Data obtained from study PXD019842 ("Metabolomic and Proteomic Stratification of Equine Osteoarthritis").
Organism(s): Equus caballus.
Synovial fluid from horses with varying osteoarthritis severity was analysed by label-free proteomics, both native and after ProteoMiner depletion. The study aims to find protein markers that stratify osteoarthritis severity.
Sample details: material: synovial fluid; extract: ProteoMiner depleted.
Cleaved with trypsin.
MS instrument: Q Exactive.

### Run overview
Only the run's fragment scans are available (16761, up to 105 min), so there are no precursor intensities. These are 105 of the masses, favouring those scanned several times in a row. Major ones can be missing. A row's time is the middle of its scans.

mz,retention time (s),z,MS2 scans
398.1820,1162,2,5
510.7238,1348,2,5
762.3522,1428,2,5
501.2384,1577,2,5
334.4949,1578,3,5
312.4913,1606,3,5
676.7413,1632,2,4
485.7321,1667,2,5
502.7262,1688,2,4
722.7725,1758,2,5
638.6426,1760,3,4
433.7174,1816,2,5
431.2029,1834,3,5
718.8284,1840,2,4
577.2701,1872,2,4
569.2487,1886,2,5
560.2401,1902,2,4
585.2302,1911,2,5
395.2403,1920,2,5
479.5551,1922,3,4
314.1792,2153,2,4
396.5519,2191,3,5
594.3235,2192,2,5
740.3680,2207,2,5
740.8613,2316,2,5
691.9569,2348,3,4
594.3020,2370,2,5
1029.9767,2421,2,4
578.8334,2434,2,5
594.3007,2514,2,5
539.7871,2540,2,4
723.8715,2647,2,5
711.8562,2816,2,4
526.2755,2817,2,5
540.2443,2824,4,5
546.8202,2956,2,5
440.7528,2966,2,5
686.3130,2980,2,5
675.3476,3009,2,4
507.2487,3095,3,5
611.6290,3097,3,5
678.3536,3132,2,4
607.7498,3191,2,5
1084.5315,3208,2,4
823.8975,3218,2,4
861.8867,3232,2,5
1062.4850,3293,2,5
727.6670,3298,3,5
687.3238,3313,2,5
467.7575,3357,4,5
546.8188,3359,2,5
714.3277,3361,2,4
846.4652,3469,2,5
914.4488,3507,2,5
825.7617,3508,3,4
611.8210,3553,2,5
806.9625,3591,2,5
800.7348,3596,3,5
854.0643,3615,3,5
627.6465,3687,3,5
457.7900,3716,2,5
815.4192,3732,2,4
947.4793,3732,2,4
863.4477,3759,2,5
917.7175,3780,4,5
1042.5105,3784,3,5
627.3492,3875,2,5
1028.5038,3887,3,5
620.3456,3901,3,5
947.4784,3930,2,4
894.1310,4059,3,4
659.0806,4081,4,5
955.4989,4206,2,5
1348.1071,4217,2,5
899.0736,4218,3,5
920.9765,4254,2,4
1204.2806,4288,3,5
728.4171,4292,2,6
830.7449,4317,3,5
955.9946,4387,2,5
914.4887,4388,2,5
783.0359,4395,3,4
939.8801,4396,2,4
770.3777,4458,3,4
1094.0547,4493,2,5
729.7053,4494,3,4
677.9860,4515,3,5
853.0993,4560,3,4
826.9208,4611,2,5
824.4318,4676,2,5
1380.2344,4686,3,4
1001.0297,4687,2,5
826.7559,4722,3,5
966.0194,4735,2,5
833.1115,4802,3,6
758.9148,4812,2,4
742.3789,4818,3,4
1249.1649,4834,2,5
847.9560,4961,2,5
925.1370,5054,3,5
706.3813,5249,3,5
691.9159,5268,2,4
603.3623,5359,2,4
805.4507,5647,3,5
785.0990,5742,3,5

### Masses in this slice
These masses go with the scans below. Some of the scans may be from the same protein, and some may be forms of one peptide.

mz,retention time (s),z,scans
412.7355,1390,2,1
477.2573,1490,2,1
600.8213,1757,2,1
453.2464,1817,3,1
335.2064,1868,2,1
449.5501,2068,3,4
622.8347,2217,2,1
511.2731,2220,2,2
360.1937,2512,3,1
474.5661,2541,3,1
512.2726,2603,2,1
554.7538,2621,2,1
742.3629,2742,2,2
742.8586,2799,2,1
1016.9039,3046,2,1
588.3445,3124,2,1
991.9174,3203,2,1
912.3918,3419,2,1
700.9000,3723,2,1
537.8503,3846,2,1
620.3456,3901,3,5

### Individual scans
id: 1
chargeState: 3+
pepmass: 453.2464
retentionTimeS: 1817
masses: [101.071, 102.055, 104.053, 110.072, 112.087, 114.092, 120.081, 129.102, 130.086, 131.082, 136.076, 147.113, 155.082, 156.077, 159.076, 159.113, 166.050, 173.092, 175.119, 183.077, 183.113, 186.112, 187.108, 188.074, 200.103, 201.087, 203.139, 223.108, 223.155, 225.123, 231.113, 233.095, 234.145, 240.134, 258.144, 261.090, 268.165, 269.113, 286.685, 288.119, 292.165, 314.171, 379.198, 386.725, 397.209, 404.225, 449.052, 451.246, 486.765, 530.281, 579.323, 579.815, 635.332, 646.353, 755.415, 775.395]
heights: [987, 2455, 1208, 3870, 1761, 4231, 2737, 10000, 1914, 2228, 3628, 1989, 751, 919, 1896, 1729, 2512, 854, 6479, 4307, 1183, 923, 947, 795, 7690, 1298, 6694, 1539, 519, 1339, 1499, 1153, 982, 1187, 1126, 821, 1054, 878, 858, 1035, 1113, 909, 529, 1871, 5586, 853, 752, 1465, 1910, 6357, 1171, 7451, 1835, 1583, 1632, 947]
Fragment annotation: 101.07 imm Q; 102.06 imm E; 112.09 imm R-NH3; 175.12 y1; 183.08 b2-NH3; 200.10 b2; 240.13 internal VSA-H2O; 258.14 internal VSA; 286.69 y4^2+; 288.12 internal SAQ(deam); 386.73 y6^2+; 451.25 y7^2+; 486.77 y8^2+; 530.28 y9^2+; 579.82 y10^2+; 635.33 y11-NH3^2+; 755.42 y6-NH3
Top candidate: AQVSAQ(deam)AEQLRR
Probability: 0.98
Source protein: Apolipoprotein A-IV (APOA4, A0A5F5PEE6)

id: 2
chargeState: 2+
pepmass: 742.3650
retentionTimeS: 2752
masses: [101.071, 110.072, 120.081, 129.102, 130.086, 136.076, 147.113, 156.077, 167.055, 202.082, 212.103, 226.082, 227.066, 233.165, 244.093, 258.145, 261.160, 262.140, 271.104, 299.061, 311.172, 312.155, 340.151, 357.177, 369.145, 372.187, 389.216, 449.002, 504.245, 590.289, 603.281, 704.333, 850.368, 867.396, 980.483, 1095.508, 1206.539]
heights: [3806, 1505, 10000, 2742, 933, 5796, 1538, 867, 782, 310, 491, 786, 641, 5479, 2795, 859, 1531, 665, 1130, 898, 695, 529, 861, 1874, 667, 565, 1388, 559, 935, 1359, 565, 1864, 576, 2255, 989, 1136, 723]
Fragment annotation: 101.07 imm Q; 120.08 imm F; 129.10 y1-H2O; 130.09 y1-NH3; 136.08 imm Y; 147.11 y1; 202.08 internal NS; 233.17 a2; 244.09 internal QD; 258.15 y2-NH3; 261.16 b2; 357.18 internal LQD; 372.19 b3-NH3; 389.22 b3; 504.25 b4; 590.29 y5; 603.28 y10-H2O^2+; 704.33 y6; 850.37 y7-NH3; 867.40 y7; 980.48 y8; 1095.51 b9; 1206.54 y10-NH3
Top candidate: FLQDIYNSNNQK
Probability: 0.99
Source protein: Fibrinogen gamma chain (FGG, F6W2Y1)

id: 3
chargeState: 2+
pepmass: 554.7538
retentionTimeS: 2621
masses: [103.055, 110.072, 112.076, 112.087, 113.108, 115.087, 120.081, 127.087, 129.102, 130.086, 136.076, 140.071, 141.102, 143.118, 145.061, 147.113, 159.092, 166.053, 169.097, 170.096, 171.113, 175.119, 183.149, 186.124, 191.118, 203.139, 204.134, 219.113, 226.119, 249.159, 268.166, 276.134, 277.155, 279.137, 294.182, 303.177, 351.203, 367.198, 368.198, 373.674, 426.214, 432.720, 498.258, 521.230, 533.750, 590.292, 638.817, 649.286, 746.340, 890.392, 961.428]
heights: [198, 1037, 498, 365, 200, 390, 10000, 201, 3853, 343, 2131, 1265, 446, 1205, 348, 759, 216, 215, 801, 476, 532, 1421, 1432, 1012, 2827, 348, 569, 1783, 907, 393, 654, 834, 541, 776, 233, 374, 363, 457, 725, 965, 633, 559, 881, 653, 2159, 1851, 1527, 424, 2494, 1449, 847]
Fragment annotation: 112.09 imm R-NH3; 120.08 imm F; 145.06 internal GS; 159.09 imm W; 175.12 y1; 191.12 a2; 219.11 b2; 226.12 internal PQ; 276.13 b3; 373.67 y5^2+; 521.23 y3; 649.29 y4; 746.34 y5; 890.39 y7; 961.43 y8
Top candidate: FAGSPQC(cam)WR
Probability: 0.99
Source protein: Cytokine like 1 (CYTL1, F6WCB7)

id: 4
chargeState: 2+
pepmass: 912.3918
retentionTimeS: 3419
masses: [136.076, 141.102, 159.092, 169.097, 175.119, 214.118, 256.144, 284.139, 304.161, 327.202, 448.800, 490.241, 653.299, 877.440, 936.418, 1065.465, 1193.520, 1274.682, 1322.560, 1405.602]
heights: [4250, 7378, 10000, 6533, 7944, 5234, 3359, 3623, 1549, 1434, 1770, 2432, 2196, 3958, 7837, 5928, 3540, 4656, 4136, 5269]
Fragment annotation: 136.08 imm Y; 141.10 a2; 159.09 imm W; 169.10 b2; 175.12 y1; 256.14 internal PW-CO; 284.14 internal PW; 304.16 y2; 490.24 y3; 653.30 y4; 936.42 y7; 1065.47 y8; 1193.52 y9; 1322.56 y10; 1405.60 y11-CH4SO
Top candidate: APWM(ox)EQEGPEYWER
Probability: 0.98
Source protein: Ig-like domain-containing protein (A0A3Q2HJE2)

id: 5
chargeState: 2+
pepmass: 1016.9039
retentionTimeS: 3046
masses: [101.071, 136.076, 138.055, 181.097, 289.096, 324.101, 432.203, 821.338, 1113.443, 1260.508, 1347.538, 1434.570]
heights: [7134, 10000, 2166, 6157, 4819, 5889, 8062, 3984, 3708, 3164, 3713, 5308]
Fragment annotation: 101.07 imm Q; 136.08 imm Y; 289.10 internal C(cam)Q; 324.10 b2; 432.20 y3; 821.34 y6; 1113.44 y8; 1260.51 y9; 1347.54 y10; 1434.57 y11
Top candidate: YC(cam)QFSSFEYTC(cam)QPC(cam)R
Probability: 0.99
Source protein: Dickkopf-related protein 3 (DKK3, F6WE78)

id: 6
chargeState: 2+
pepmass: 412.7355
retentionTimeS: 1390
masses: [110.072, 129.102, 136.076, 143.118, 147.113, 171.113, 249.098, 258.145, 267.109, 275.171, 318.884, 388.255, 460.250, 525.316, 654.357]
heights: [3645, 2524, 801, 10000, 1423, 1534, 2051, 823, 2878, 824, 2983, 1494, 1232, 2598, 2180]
Fragment annotation: 110.07 imm H; 129.10 y1-H2O; 143.12 a2; 147.11 y1; 171.11 b2; 249.10 internal EH-H2O; 258.15 y2-NH3; 267.11 internal EH; 275.17 y2; 388.26 y3; 525.32 y4; 654.36 y5
Top candidate: AVEHLQK
Probability: 0.99
Source protein: Apolipoprotein A-IV (APOA4, A0A5F5PEE6)

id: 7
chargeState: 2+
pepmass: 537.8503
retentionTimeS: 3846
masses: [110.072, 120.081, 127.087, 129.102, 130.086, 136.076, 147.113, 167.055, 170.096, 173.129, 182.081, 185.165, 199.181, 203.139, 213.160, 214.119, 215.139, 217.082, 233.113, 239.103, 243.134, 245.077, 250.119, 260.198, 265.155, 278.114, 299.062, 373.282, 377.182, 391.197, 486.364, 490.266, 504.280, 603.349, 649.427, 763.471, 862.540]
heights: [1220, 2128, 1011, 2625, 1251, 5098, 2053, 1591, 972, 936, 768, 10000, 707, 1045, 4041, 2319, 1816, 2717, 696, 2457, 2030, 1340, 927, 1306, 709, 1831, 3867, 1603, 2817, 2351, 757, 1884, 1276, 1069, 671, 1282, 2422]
Fragment annotation: 129.10 y1-H2O; 130.09 y1-NH3; 136.08 imm Y; 147.11 y1; 185.17 a2; 213.16 b2; 214.12 internal VN; 250.12 internal NY-CO; 260.20 y2; 278.11 internal NY; 373.28 y3; 377.18 internal VNY; 391.20 internal NYI; 486.36 y4; 490.27 internal LVNY; 504.28 internal NYIL; 649.43 y5; 763.47 y6; 862.54 y7
Top candidate: VLVNYILLK
Probability: 0.99
Source protein: Serpin family A member 3 (SERPINA3, F6ZLR1)

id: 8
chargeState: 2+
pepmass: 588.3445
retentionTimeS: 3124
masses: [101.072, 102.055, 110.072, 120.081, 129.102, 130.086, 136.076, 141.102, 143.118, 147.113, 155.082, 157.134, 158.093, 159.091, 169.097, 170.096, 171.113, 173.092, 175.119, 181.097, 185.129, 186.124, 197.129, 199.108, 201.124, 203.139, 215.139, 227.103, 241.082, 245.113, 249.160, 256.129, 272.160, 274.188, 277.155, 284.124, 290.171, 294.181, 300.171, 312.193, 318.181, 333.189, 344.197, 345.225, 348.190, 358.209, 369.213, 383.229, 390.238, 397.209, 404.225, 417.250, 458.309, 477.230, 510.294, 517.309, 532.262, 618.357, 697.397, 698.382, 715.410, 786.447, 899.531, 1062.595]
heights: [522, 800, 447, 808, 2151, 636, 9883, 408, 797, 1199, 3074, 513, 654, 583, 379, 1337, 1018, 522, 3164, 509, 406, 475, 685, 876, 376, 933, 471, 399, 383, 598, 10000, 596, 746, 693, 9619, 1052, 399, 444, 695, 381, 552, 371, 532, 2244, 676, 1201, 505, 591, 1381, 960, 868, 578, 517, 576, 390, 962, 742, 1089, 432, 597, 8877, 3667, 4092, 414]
Fragment annotation: 136.08 imm Y; 141.10 internal AP-CO; 157.13 internal LA-CO; 158.09 y1-NH3; 169.10 internal AP; 171.11 internal PT-CO; 175.12 y1; 181.10 internal PT-H2O; 185.13 internal LA; 197.13 internal TL-H2O; 199.11 internal PT; 215.14 internal TL; 249.16 a2; 277.16 b2; 294.18 internal PTL-H2O; 312.19 internal PTL; 333.19 y3; 348.19 internal YLA; 358.21 y7^2+; 383.23 internal LAPT; 390.24 b3; 404.23 y4; 517.31 y5; 618.36 y6; 697.40 y7-H2O; 698.38 y7-NH3; 715.41 y7; 786.45 y8; 899.53 y9; 1062.60 y10
Top candidate: LYLAPTLAASR
Probability: 0.99
Source protein: C4a anaphylatoxin (LOC100059239, A0A9L0R7H5)

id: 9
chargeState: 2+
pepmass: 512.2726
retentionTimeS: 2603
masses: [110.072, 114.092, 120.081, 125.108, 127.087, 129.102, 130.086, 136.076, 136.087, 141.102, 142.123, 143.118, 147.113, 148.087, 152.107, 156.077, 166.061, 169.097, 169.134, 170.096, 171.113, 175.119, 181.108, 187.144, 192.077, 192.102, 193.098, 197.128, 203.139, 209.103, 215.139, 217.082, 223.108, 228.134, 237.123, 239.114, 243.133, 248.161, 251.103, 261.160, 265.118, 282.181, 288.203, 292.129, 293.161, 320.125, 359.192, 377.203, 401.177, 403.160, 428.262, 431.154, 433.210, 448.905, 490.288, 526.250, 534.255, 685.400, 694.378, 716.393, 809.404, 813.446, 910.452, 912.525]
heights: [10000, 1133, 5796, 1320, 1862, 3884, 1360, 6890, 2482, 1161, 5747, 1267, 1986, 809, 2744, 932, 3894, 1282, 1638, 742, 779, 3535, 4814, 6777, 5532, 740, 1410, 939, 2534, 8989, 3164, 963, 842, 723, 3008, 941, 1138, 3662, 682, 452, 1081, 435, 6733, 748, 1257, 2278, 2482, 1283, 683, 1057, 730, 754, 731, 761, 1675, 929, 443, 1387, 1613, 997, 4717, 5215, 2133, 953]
Fragment annotation: 120.08 imm F; 129.10 y1-H2O; 130.09 y1-NH3; 147.11 y1; 187.14 a2; 197.13 b2-H2O; 215.14 b2; 248.16 y2; 320.13 internal N(deam)GF; 359.19 y3-H2O; 377.20 y3; 433.21 internal N(deam)GFL; 490.29 y4; 534.26 b5; 694.38 y6; 809.40 y7; 910.45 y8
Top candidate: LTN(deam)GFLETK
Probability: 0.99
Source protein: Vitamin K-dependent protein S (PROS1, A0A3Q2HAN3)

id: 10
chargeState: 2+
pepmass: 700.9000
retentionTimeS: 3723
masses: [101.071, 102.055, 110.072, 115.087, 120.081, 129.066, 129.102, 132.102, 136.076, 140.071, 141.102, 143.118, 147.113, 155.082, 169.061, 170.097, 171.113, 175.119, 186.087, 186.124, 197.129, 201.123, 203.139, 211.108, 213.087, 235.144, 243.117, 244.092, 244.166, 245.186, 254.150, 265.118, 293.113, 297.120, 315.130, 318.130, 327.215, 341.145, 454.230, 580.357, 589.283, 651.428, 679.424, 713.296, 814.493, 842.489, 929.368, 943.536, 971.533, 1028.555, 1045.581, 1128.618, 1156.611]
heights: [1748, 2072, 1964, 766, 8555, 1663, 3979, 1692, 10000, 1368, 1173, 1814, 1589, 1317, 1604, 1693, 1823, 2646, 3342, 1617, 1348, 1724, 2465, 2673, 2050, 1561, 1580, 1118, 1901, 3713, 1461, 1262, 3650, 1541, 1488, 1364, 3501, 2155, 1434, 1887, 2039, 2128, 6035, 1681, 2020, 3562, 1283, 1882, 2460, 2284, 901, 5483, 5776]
Fragment annotation: 101.07 imm Q; 102.06 imm E; 132.10 y1; 136.08 imm Y; 143.12 a2; 171.11 b2; 245.19 y2; 254.15 internal PGV; 297.12 internal EGQ-H2O; 315.13 internal EGQ; 327.22 b3; 580.36 b6; 651.43 a7; 679.42 b7; 814.49 a8; 842.49 b8; 943.54 a9; 971.53 b9; 1028.56 b10; 1128.62 a11; 1156.61 b11
Top candidate: GLRPGVVYEGQLI
Probability: 0.99
Source protein: Fibronectin (FN1, Q28377)

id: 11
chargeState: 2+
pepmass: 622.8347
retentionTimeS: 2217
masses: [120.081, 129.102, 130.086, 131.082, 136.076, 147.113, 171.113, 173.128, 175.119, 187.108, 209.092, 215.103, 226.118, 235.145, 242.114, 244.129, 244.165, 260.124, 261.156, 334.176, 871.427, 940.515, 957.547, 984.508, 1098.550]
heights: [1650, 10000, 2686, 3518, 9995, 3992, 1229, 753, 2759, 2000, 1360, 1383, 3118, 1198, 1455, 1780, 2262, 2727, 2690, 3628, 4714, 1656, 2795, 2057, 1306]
Fragment annotation: none made
Top candidate: no confident match

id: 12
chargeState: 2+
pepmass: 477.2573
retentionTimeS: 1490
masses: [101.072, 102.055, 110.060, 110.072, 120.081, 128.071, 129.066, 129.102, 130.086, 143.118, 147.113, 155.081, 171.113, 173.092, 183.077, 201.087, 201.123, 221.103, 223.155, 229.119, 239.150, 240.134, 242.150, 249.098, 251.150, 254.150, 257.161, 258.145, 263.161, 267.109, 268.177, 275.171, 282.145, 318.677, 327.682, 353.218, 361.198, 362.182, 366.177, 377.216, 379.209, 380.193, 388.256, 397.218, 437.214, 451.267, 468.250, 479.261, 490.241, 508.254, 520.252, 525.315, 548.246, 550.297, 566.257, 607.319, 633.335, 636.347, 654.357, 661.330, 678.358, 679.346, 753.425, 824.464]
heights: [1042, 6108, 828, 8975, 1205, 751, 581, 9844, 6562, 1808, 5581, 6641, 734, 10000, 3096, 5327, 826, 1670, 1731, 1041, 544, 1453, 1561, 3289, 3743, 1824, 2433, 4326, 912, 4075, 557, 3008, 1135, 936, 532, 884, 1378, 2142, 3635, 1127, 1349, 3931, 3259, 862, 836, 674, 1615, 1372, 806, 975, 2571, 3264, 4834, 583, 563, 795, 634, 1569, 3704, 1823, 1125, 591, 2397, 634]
Against scan 6, this peptide measures about 129.04 Da heavier. Recurring here: that scan's y1, y2, y3, y4 and y5.
Fragment annotation: 101.07 imm Q; 102.06 a1; 110.07 imm H; 129.10 y1-H2O; 130.09 y1-NH3; 143.12 internal AV-CO; 147.11 y1; 171.11 internal AV; 173.09 a2; 183.08 b2-H2O; 201.09 b2; 201.12 internal VE-CO; 223.16 internal HL-CO; 229.12 internal VE; 242.15 internal LQ; 249.10 internal EH-H2O; 251.15 internal HL; 257.16 y2-H2O; 258.15 y2-NH3; 263.16 y4^2+; 267.11 internal EH; 275.17 y2; 282.15 b3-H2O; 318.68 y5-H2O^2+; 327.68 y5^2+; 362.18 internal EHL-H2O; 366.18 internal VEH; 377.22 y6^2+; 379.21 internal HLQ; 380.19 internal EHL; 388.26 y3; 437.21 internal AVEH; 468.25 precursor-H2O^2+; 479.26 internal VEHL; 508.25 internal EHLQ; 525.32 y4; 548.25 b5-H2O; 566.26 b5; 636.35 y5-H2O; 654.36 y5; 661.33 b6-H2O; 679.35 b6; 753.43 y6; 824.46 y7
Top candidate: EAVEHLQK
Probability: 0.99
Source protein: Apolipoprotein A-IV (APOA4, A0A5F5PEE6)

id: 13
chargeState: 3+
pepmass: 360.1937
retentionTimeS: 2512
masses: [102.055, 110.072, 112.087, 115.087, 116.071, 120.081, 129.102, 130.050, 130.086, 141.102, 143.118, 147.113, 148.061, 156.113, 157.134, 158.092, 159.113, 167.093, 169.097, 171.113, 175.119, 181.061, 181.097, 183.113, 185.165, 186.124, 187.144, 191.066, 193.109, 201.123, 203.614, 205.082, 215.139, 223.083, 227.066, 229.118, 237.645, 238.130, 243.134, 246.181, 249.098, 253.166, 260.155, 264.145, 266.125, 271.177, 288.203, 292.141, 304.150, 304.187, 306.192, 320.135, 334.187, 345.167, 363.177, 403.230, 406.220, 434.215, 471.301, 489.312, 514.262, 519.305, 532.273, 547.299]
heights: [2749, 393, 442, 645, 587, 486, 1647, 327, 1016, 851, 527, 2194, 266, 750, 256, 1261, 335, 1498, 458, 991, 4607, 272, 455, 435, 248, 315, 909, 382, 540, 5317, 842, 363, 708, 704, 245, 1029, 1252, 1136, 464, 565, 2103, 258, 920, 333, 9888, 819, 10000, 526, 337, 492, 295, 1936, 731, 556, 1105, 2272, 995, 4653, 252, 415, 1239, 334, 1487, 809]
Fragment annotation: 102.06 imm E; 110.07 imm H; 112.09 imm R-NH3; 141.10 internal PA-CO; 158.09 y1-NH3; 169.10 internal PA; 175.12 y1; 201.12 internal DL-CO; 215.14 internal LE-CO; 229.12 internal DL; 238.13 a2; 243.13 internal LE; 266.13 b2; 271.18 y2-NH3; 288.20 y2; 345.17 b3-H2O; 363.18 b3; 403.23 y3; 406.22 a4; 434.22 b4; 514.26 y4-H2O; 519.31 a5; 532.27 y4; 547.30 b5
Top candidate: (cam)-AHPALEDLR
Probability: 0.40
Lower-ranked matches: AH(cam)PALEDLR, probability 0.30; anything else, probability 0.30
Source protein: Apolipoprotein A-I (APOA1, A0A9L0RR06), if the peptide is right

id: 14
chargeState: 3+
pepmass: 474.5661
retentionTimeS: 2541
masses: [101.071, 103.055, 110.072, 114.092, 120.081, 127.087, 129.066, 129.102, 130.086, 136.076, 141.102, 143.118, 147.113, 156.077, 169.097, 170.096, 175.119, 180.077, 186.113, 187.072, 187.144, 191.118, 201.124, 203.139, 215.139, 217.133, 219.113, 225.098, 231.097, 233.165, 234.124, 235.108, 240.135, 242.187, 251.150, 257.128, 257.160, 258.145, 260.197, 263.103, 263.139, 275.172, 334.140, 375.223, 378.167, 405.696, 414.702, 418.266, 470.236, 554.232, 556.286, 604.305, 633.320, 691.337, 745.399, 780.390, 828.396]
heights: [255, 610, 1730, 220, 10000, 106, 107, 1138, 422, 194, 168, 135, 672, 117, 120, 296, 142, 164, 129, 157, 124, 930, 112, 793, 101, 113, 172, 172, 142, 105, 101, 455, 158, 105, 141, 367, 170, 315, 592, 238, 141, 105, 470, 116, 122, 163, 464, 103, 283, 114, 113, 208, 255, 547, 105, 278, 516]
Fragment annotation: 101.07 imm Q; 110.07 imm H; 120.08 imm F; 129.10 y1-H2O; 130.09 y1-NH3; 147.11 y1; 187.07 internal AD; 191.12 a2; 219.11 b2; 225.10 internal HS; 235.11 internal DF-CO; 251.15 internal IH; 257.16 y2-H2O; 258.15 y2-NH3; 263.10 internal DF; 275.17 y2; 334.14 b3; 405.70 y7-H2O^2+; 414.70 y7^2+; 604.31 y5; 691.34 y6; 828.40 y7
Top candidate: FADFIHSSNQQK
Probability: 0.99
Source protein: Alpha-2-macroglobulin (A2M, F6QAD8)

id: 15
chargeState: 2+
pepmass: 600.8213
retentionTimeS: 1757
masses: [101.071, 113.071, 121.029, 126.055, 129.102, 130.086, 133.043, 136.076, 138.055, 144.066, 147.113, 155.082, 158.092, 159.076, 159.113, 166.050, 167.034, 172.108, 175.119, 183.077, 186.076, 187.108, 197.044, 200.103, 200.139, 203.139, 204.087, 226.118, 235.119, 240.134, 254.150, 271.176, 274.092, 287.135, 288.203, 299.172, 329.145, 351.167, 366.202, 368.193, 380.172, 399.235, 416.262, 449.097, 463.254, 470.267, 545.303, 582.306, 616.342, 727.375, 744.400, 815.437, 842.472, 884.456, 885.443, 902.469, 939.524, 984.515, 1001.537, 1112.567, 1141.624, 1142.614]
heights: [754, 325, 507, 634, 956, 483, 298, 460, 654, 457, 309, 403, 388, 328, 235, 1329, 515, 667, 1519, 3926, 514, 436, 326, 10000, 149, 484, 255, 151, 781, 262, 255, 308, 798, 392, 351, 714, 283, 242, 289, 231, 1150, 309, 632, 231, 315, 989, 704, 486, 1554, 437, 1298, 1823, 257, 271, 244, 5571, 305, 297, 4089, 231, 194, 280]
Fragment annotation: 101.07 imm Q; 158.09 y1-NH3; 159.08 internal SA; 159.11 internal VS-CO; 172.11 a2; 175.12 y1; 183.08 b2-NH3; 187.11 internal VS; 200.10 b2; 271.18 a3; 287.14 internal SAQ; 288.20 y2; 299.17 b3; 329.15 internal QAE; 368.19 b4-H2O; 399.24 y3-NH3; 416.26 y3; 545.30 y4; 616.34 y5; 727.38 y6-NH3; 744.40 y6; 815.44 y7; 884.46 y8-H2O; 885.44 y8-NH3; 902.47 y8; 984.52 y9-NH3; 1001.54 y9; 1112.57 y10-NH3
Top candidate: AQVSAQAEQLR
Probability: 0.99
Source protein: Apolipoprotein A-IV (APOA4, A0A5F5PEE6)

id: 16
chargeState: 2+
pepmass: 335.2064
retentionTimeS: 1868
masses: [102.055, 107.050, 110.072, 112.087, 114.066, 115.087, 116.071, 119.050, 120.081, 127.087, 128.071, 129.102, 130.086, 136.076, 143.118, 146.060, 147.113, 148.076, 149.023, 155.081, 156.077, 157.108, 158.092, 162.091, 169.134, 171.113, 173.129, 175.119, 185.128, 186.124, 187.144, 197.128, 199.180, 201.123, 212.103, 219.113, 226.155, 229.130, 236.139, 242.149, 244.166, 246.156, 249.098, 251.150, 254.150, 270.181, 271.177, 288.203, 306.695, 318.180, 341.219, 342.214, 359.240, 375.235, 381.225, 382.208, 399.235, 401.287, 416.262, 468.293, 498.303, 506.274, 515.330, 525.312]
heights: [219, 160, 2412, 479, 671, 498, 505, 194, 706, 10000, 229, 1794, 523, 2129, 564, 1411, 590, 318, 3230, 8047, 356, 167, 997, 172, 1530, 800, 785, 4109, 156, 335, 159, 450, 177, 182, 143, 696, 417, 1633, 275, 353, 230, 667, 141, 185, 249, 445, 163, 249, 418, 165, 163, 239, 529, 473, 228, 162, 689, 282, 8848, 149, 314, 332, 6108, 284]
Fragment annotation: 112.09 imm R-NH3; 127.09 a2; 143.12 internal GL-CO; 155.08 b2; 157.11 y1-H2O; 158.09 y1-NH3; 169.13 internal PV-CO; 171.11 internal GL; 175.12 y1; 185.13 internal LA; 197.13 internal PV; 226.16 a3; 229.13 y2-NH3; 236.14 b3-H2O; 242.15 internal GLA; 246.16 y2; 254.15 b3; 270.18 internal VGL; 306.70 y6^2+; 341.22 internal VGLA; 342.21 y3-NH3; 359.24 y3; 399.24 y4-NH3; 416.26 y4; 498.30 y5-NH3; 515.33 y5
Top candidate: GPVGLAR
Probability: 0.99
Source protein: C4a anaphylatoxin (LOC100059239, A0A9L0R7H5)

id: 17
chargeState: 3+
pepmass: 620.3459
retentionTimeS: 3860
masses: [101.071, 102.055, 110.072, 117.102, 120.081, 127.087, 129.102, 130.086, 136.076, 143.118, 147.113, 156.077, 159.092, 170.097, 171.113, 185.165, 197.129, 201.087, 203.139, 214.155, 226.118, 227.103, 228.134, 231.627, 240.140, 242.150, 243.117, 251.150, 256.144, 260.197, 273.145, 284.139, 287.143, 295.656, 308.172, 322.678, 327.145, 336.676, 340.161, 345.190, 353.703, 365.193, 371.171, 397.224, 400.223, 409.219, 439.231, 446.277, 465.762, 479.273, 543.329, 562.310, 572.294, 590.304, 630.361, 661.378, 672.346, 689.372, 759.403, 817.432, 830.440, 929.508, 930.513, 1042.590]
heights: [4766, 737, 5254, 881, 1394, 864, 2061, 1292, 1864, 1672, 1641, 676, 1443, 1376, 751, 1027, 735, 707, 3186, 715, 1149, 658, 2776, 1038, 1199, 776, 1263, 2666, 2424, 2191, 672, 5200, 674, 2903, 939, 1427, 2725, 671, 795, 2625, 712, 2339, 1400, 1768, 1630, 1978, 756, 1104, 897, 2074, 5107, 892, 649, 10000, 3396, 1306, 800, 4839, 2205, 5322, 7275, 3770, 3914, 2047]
Fragment annotation: 101.07 imm Q; 102.06 imm E; 110.07 imm H; 129.10 y1-H2O; 130.09 y1-NH3; 143.12 internal VA-CO; 147.11 y1; 159.09 imm W; 171.11 internal VA; 201.09 internal AE; 214.16 internal QL-CO; 226.12 internal PQ; 228.13 internal QV; 231.63 b5^2+; 242.15 internal QL; 251.15 b2; 256.14 internal PW-CO; 260.20 y2; 284.14 internal PW; 287.14 b6-NH3^2+; 295.66 b6^2+; 308.17 b3; 336.68 b7-NH3^2+; 340.16 internal GGPQ; 345.19 b7^2+; 365.19 b4; 371.17 internal SPW; 397.22 internal PWL; 409.22 b8^2+; 446.28 y3; 465.76 b9^2+; 543.33 y4; 562.31 a6; 572.29 b6-H2O; 590.30 b6; 630.36 y5; 661.38 a7; 672.35 b7-NH3; 689.37 b7; 759.40 y6; 817.43 b8; 830.44 y7; 929.51 y8; 930.51 b9; 1042.59 y9
Top candidate: LHGGPQVQLVAESPWLK
Probability: 0.99
Source protein: C4a anaphylatoxin (LOC100059239, A0A9L0R7H5)

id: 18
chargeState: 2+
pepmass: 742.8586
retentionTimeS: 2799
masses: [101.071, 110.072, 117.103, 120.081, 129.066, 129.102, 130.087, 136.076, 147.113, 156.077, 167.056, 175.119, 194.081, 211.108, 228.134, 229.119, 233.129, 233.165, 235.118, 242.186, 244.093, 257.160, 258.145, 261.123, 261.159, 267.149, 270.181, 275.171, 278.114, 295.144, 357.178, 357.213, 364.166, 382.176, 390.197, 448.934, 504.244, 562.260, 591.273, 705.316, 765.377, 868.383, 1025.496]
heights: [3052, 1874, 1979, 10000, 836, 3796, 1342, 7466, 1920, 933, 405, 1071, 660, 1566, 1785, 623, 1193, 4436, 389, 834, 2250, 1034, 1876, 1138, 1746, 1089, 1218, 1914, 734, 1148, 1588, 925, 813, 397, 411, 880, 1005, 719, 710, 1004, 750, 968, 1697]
Against scan 2, the neutral mass is about 0.99 Da heavier. Shared peaks include that scan's b2, b4 and y1. Moved by the same mass: that scan's y5 to 591.27, y6 to 705.32, y7 to 868.38.
Fragment annotation: 101.07 imm Q; 120.08 imm F; 129.10 y1-H2O; 130.09 y1-NH3; 136.08 imm Y; 147.11 y1; 229.12 internal DI; 233.17 a2; 244.09 internal QD; 257.16 y2-H2O; 258.15 y2-NH3; 261.16 b2; 275.17 y2; 278.11 internal YN; 357.18 internal LQD; 390.20 y3; 504.24 b4; 591.27 y5; 705.32 y6; 868.38 y7
Top candidate: FLQDIYNSNN(deam)QK
Probability: 0.98
Source protein: Fibrinogen gamma chain (FGG, F6W2Y1)

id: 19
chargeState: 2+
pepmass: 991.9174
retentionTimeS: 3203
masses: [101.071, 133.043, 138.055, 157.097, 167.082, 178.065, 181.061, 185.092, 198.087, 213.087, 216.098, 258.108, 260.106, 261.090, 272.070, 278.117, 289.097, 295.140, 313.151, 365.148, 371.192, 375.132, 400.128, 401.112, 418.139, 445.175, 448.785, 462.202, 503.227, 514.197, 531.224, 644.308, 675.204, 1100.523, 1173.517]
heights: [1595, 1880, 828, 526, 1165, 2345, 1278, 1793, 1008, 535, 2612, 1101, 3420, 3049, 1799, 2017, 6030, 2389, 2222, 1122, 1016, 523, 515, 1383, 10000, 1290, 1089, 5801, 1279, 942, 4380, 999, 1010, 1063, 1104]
Fragment annotation: 101.07 imm Q; 133.04 a1; 157.10 internal PS-CO; 167.08 internal PS-H2O; 185.09 internal PS; 198.09 internal TN-H2O; 216.10 internal TN; 258.11 internal QE; 260.11 y2-H2O; 261.09 y2-NH3; 272.07 b2-NH3; 278.12 y2; 289.10 b2; 295.14 internal PSQ-H2O; 313.15 internal PSQ; 365.15 y3; 371.19 internal QEI; 375.13 internal VDC(cam); 400.13 b3-H2O; 401.11 b3-NH3; 418.14 b3; 445.18 y4-NH3; 462.20 y4; 503.23 a4; 514.20 b4-NH3; 531.22 b4; 644.31 b5
Top candidate: C(cam)QEILSVDC(cam)STNNPSQM
Probability: 0.90
Source protein: Clusterin (CLU, Q29482)

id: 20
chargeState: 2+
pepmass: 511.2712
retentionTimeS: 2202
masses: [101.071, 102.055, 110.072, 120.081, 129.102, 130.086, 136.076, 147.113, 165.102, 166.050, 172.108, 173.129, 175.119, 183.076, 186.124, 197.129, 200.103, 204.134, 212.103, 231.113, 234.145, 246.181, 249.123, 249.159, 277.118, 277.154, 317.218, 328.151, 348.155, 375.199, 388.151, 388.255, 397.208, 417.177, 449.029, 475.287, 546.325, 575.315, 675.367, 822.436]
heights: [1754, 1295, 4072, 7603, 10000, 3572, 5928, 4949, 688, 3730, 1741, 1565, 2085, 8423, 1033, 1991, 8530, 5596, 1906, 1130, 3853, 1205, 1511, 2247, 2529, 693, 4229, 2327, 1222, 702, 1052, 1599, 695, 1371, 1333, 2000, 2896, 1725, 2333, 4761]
Fragment annotation: 101.07 imm Q; 102.06 imm E; 120.08 imm F; 129.10 y1-H2O; 130.09 y1-NH3; 147.11 y1; 172.11 a2; 183.08 b2-NH3; 186.12 y2-H2O; 200.10 b2; 204.13 y2; 249.12 internal FE-CO; 277.12 internal FE; 317.22 y3; 348.16 internal FEA; 388.26 y4; 475.29 y5; 546.33 y6; 675.37 y7; 822.44 y8
Top candidate: AQFEASALGK
Probability: 0.99
Source protein: Apolipoprotein A-I (APOA1, A0A9L0RR06)

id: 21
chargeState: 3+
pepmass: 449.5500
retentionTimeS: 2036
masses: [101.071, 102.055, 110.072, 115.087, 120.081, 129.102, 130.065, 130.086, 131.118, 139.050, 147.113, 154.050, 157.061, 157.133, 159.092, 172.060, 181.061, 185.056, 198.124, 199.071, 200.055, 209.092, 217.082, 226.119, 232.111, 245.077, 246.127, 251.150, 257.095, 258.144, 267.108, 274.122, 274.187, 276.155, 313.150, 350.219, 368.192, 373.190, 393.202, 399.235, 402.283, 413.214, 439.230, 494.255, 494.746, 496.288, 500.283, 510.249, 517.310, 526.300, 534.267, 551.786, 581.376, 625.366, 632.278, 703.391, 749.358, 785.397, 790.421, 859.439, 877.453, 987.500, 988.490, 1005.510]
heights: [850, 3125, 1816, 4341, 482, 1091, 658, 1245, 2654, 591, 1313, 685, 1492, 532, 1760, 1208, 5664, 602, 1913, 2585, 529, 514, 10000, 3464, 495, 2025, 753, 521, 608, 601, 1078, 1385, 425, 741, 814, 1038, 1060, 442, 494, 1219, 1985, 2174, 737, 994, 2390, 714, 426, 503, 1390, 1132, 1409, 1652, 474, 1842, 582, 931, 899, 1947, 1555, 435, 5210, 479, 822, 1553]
Fragment annotation: 101.07 imm Q; 102.06 imm E; 129.10 y1-H2O; 130.09 y1-NH3; 147.11 y1; 159.09 imm W; 217.08 a2; 245.08 b2; 313.15 internal PQS; 368.19 y9^3+; 402.28 y3; 439.23 y7^2+; 494.26 y8-H2O^2+; 494.75 y8-NH3^2+; 500.28 y4-NH3; 517.31 y4; 551.79 y9^2+; 703.39 y5; 790.42 y6; 859.44 y7-H2O; 877.45 y7; 987.50 y8-H2O; 988.49 y8-NH3; 1005.51 y8
Top candidate: DEPQSSWDRVK
Probability: 0.99
Source protein: Apolipoprotein A-I (APOA1, A0A9L0RR06)

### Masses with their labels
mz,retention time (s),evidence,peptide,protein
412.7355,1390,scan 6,AVEHLQK,APOA4
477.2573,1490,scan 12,EAVEHLQK,APOA4
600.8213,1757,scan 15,AQVSAQAEQLR,APOA4
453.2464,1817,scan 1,AQVSAQ(deam)AEQLRR,APOA4
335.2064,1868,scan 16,GPVGLAR,C4a anaphylatoxin (A0A9L0R7H5)
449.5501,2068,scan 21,DEPQSSWDRVK,APOA1
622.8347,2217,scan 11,not assigned,-
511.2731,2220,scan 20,AQFEASALGK,APOA1
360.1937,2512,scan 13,(cam)-AHPALEDLR (only a guess),"APOA1, if the peptide is right"
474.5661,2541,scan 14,FADFIHSSNQQK,A2M
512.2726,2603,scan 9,LTN(deam)GFLETK,PROS1
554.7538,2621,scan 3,FAGSPQC(cam)WR,CYTL1
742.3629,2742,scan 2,FLQDIYNSNNQK,FGG
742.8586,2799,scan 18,FLQDIYNSNN(deam)QK,FGG
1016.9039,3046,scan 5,YC(cam)QFSSFEYTC(cam)QPC(cam)R,DKK3
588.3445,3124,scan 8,LYLAPTLAASR,C4a anaphylatoxin (A0A9L0R7H5)
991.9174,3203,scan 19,C(cam)QEILSVDC(cam)STNNPSQM,CLU
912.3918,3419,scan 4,APWM(ox)EQEGPEYWER,Ig-like domain-containing protein (A0A3Q2HJE2)
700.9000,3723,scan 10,GLRPGVVYEGQLI,FN1
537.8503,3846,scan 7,VLVNYILLK,SERPINA3
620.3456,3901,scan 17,LHGGPQVQLVAESPWLK,C4a anaphylatoxin (A0A9L0R7H5)

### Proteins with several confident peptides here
- Scans 1, 6, 12 and 15: 4 peptides of Apolipoprotein A-IV (APOA4, A0A5F5PEE6). These scans cover residues 44-51 and 144-155 of its 381 residues.
- Scans 8, 16 and 17: 3 peptides of C4a anaphylatoxin (LOC100059239, A0A9L0R7H5). These scans cover residues 102-118, 750-756 and 1016-1026 of its 1744 residues.
- Scans 20 and 21: 2 peptides of Apolipoprotein A-I (APOA1, A0A9L0RR06). These scans cover residues 25-35 and 54-63 of its 251 residues. Scan 13 may belong here too.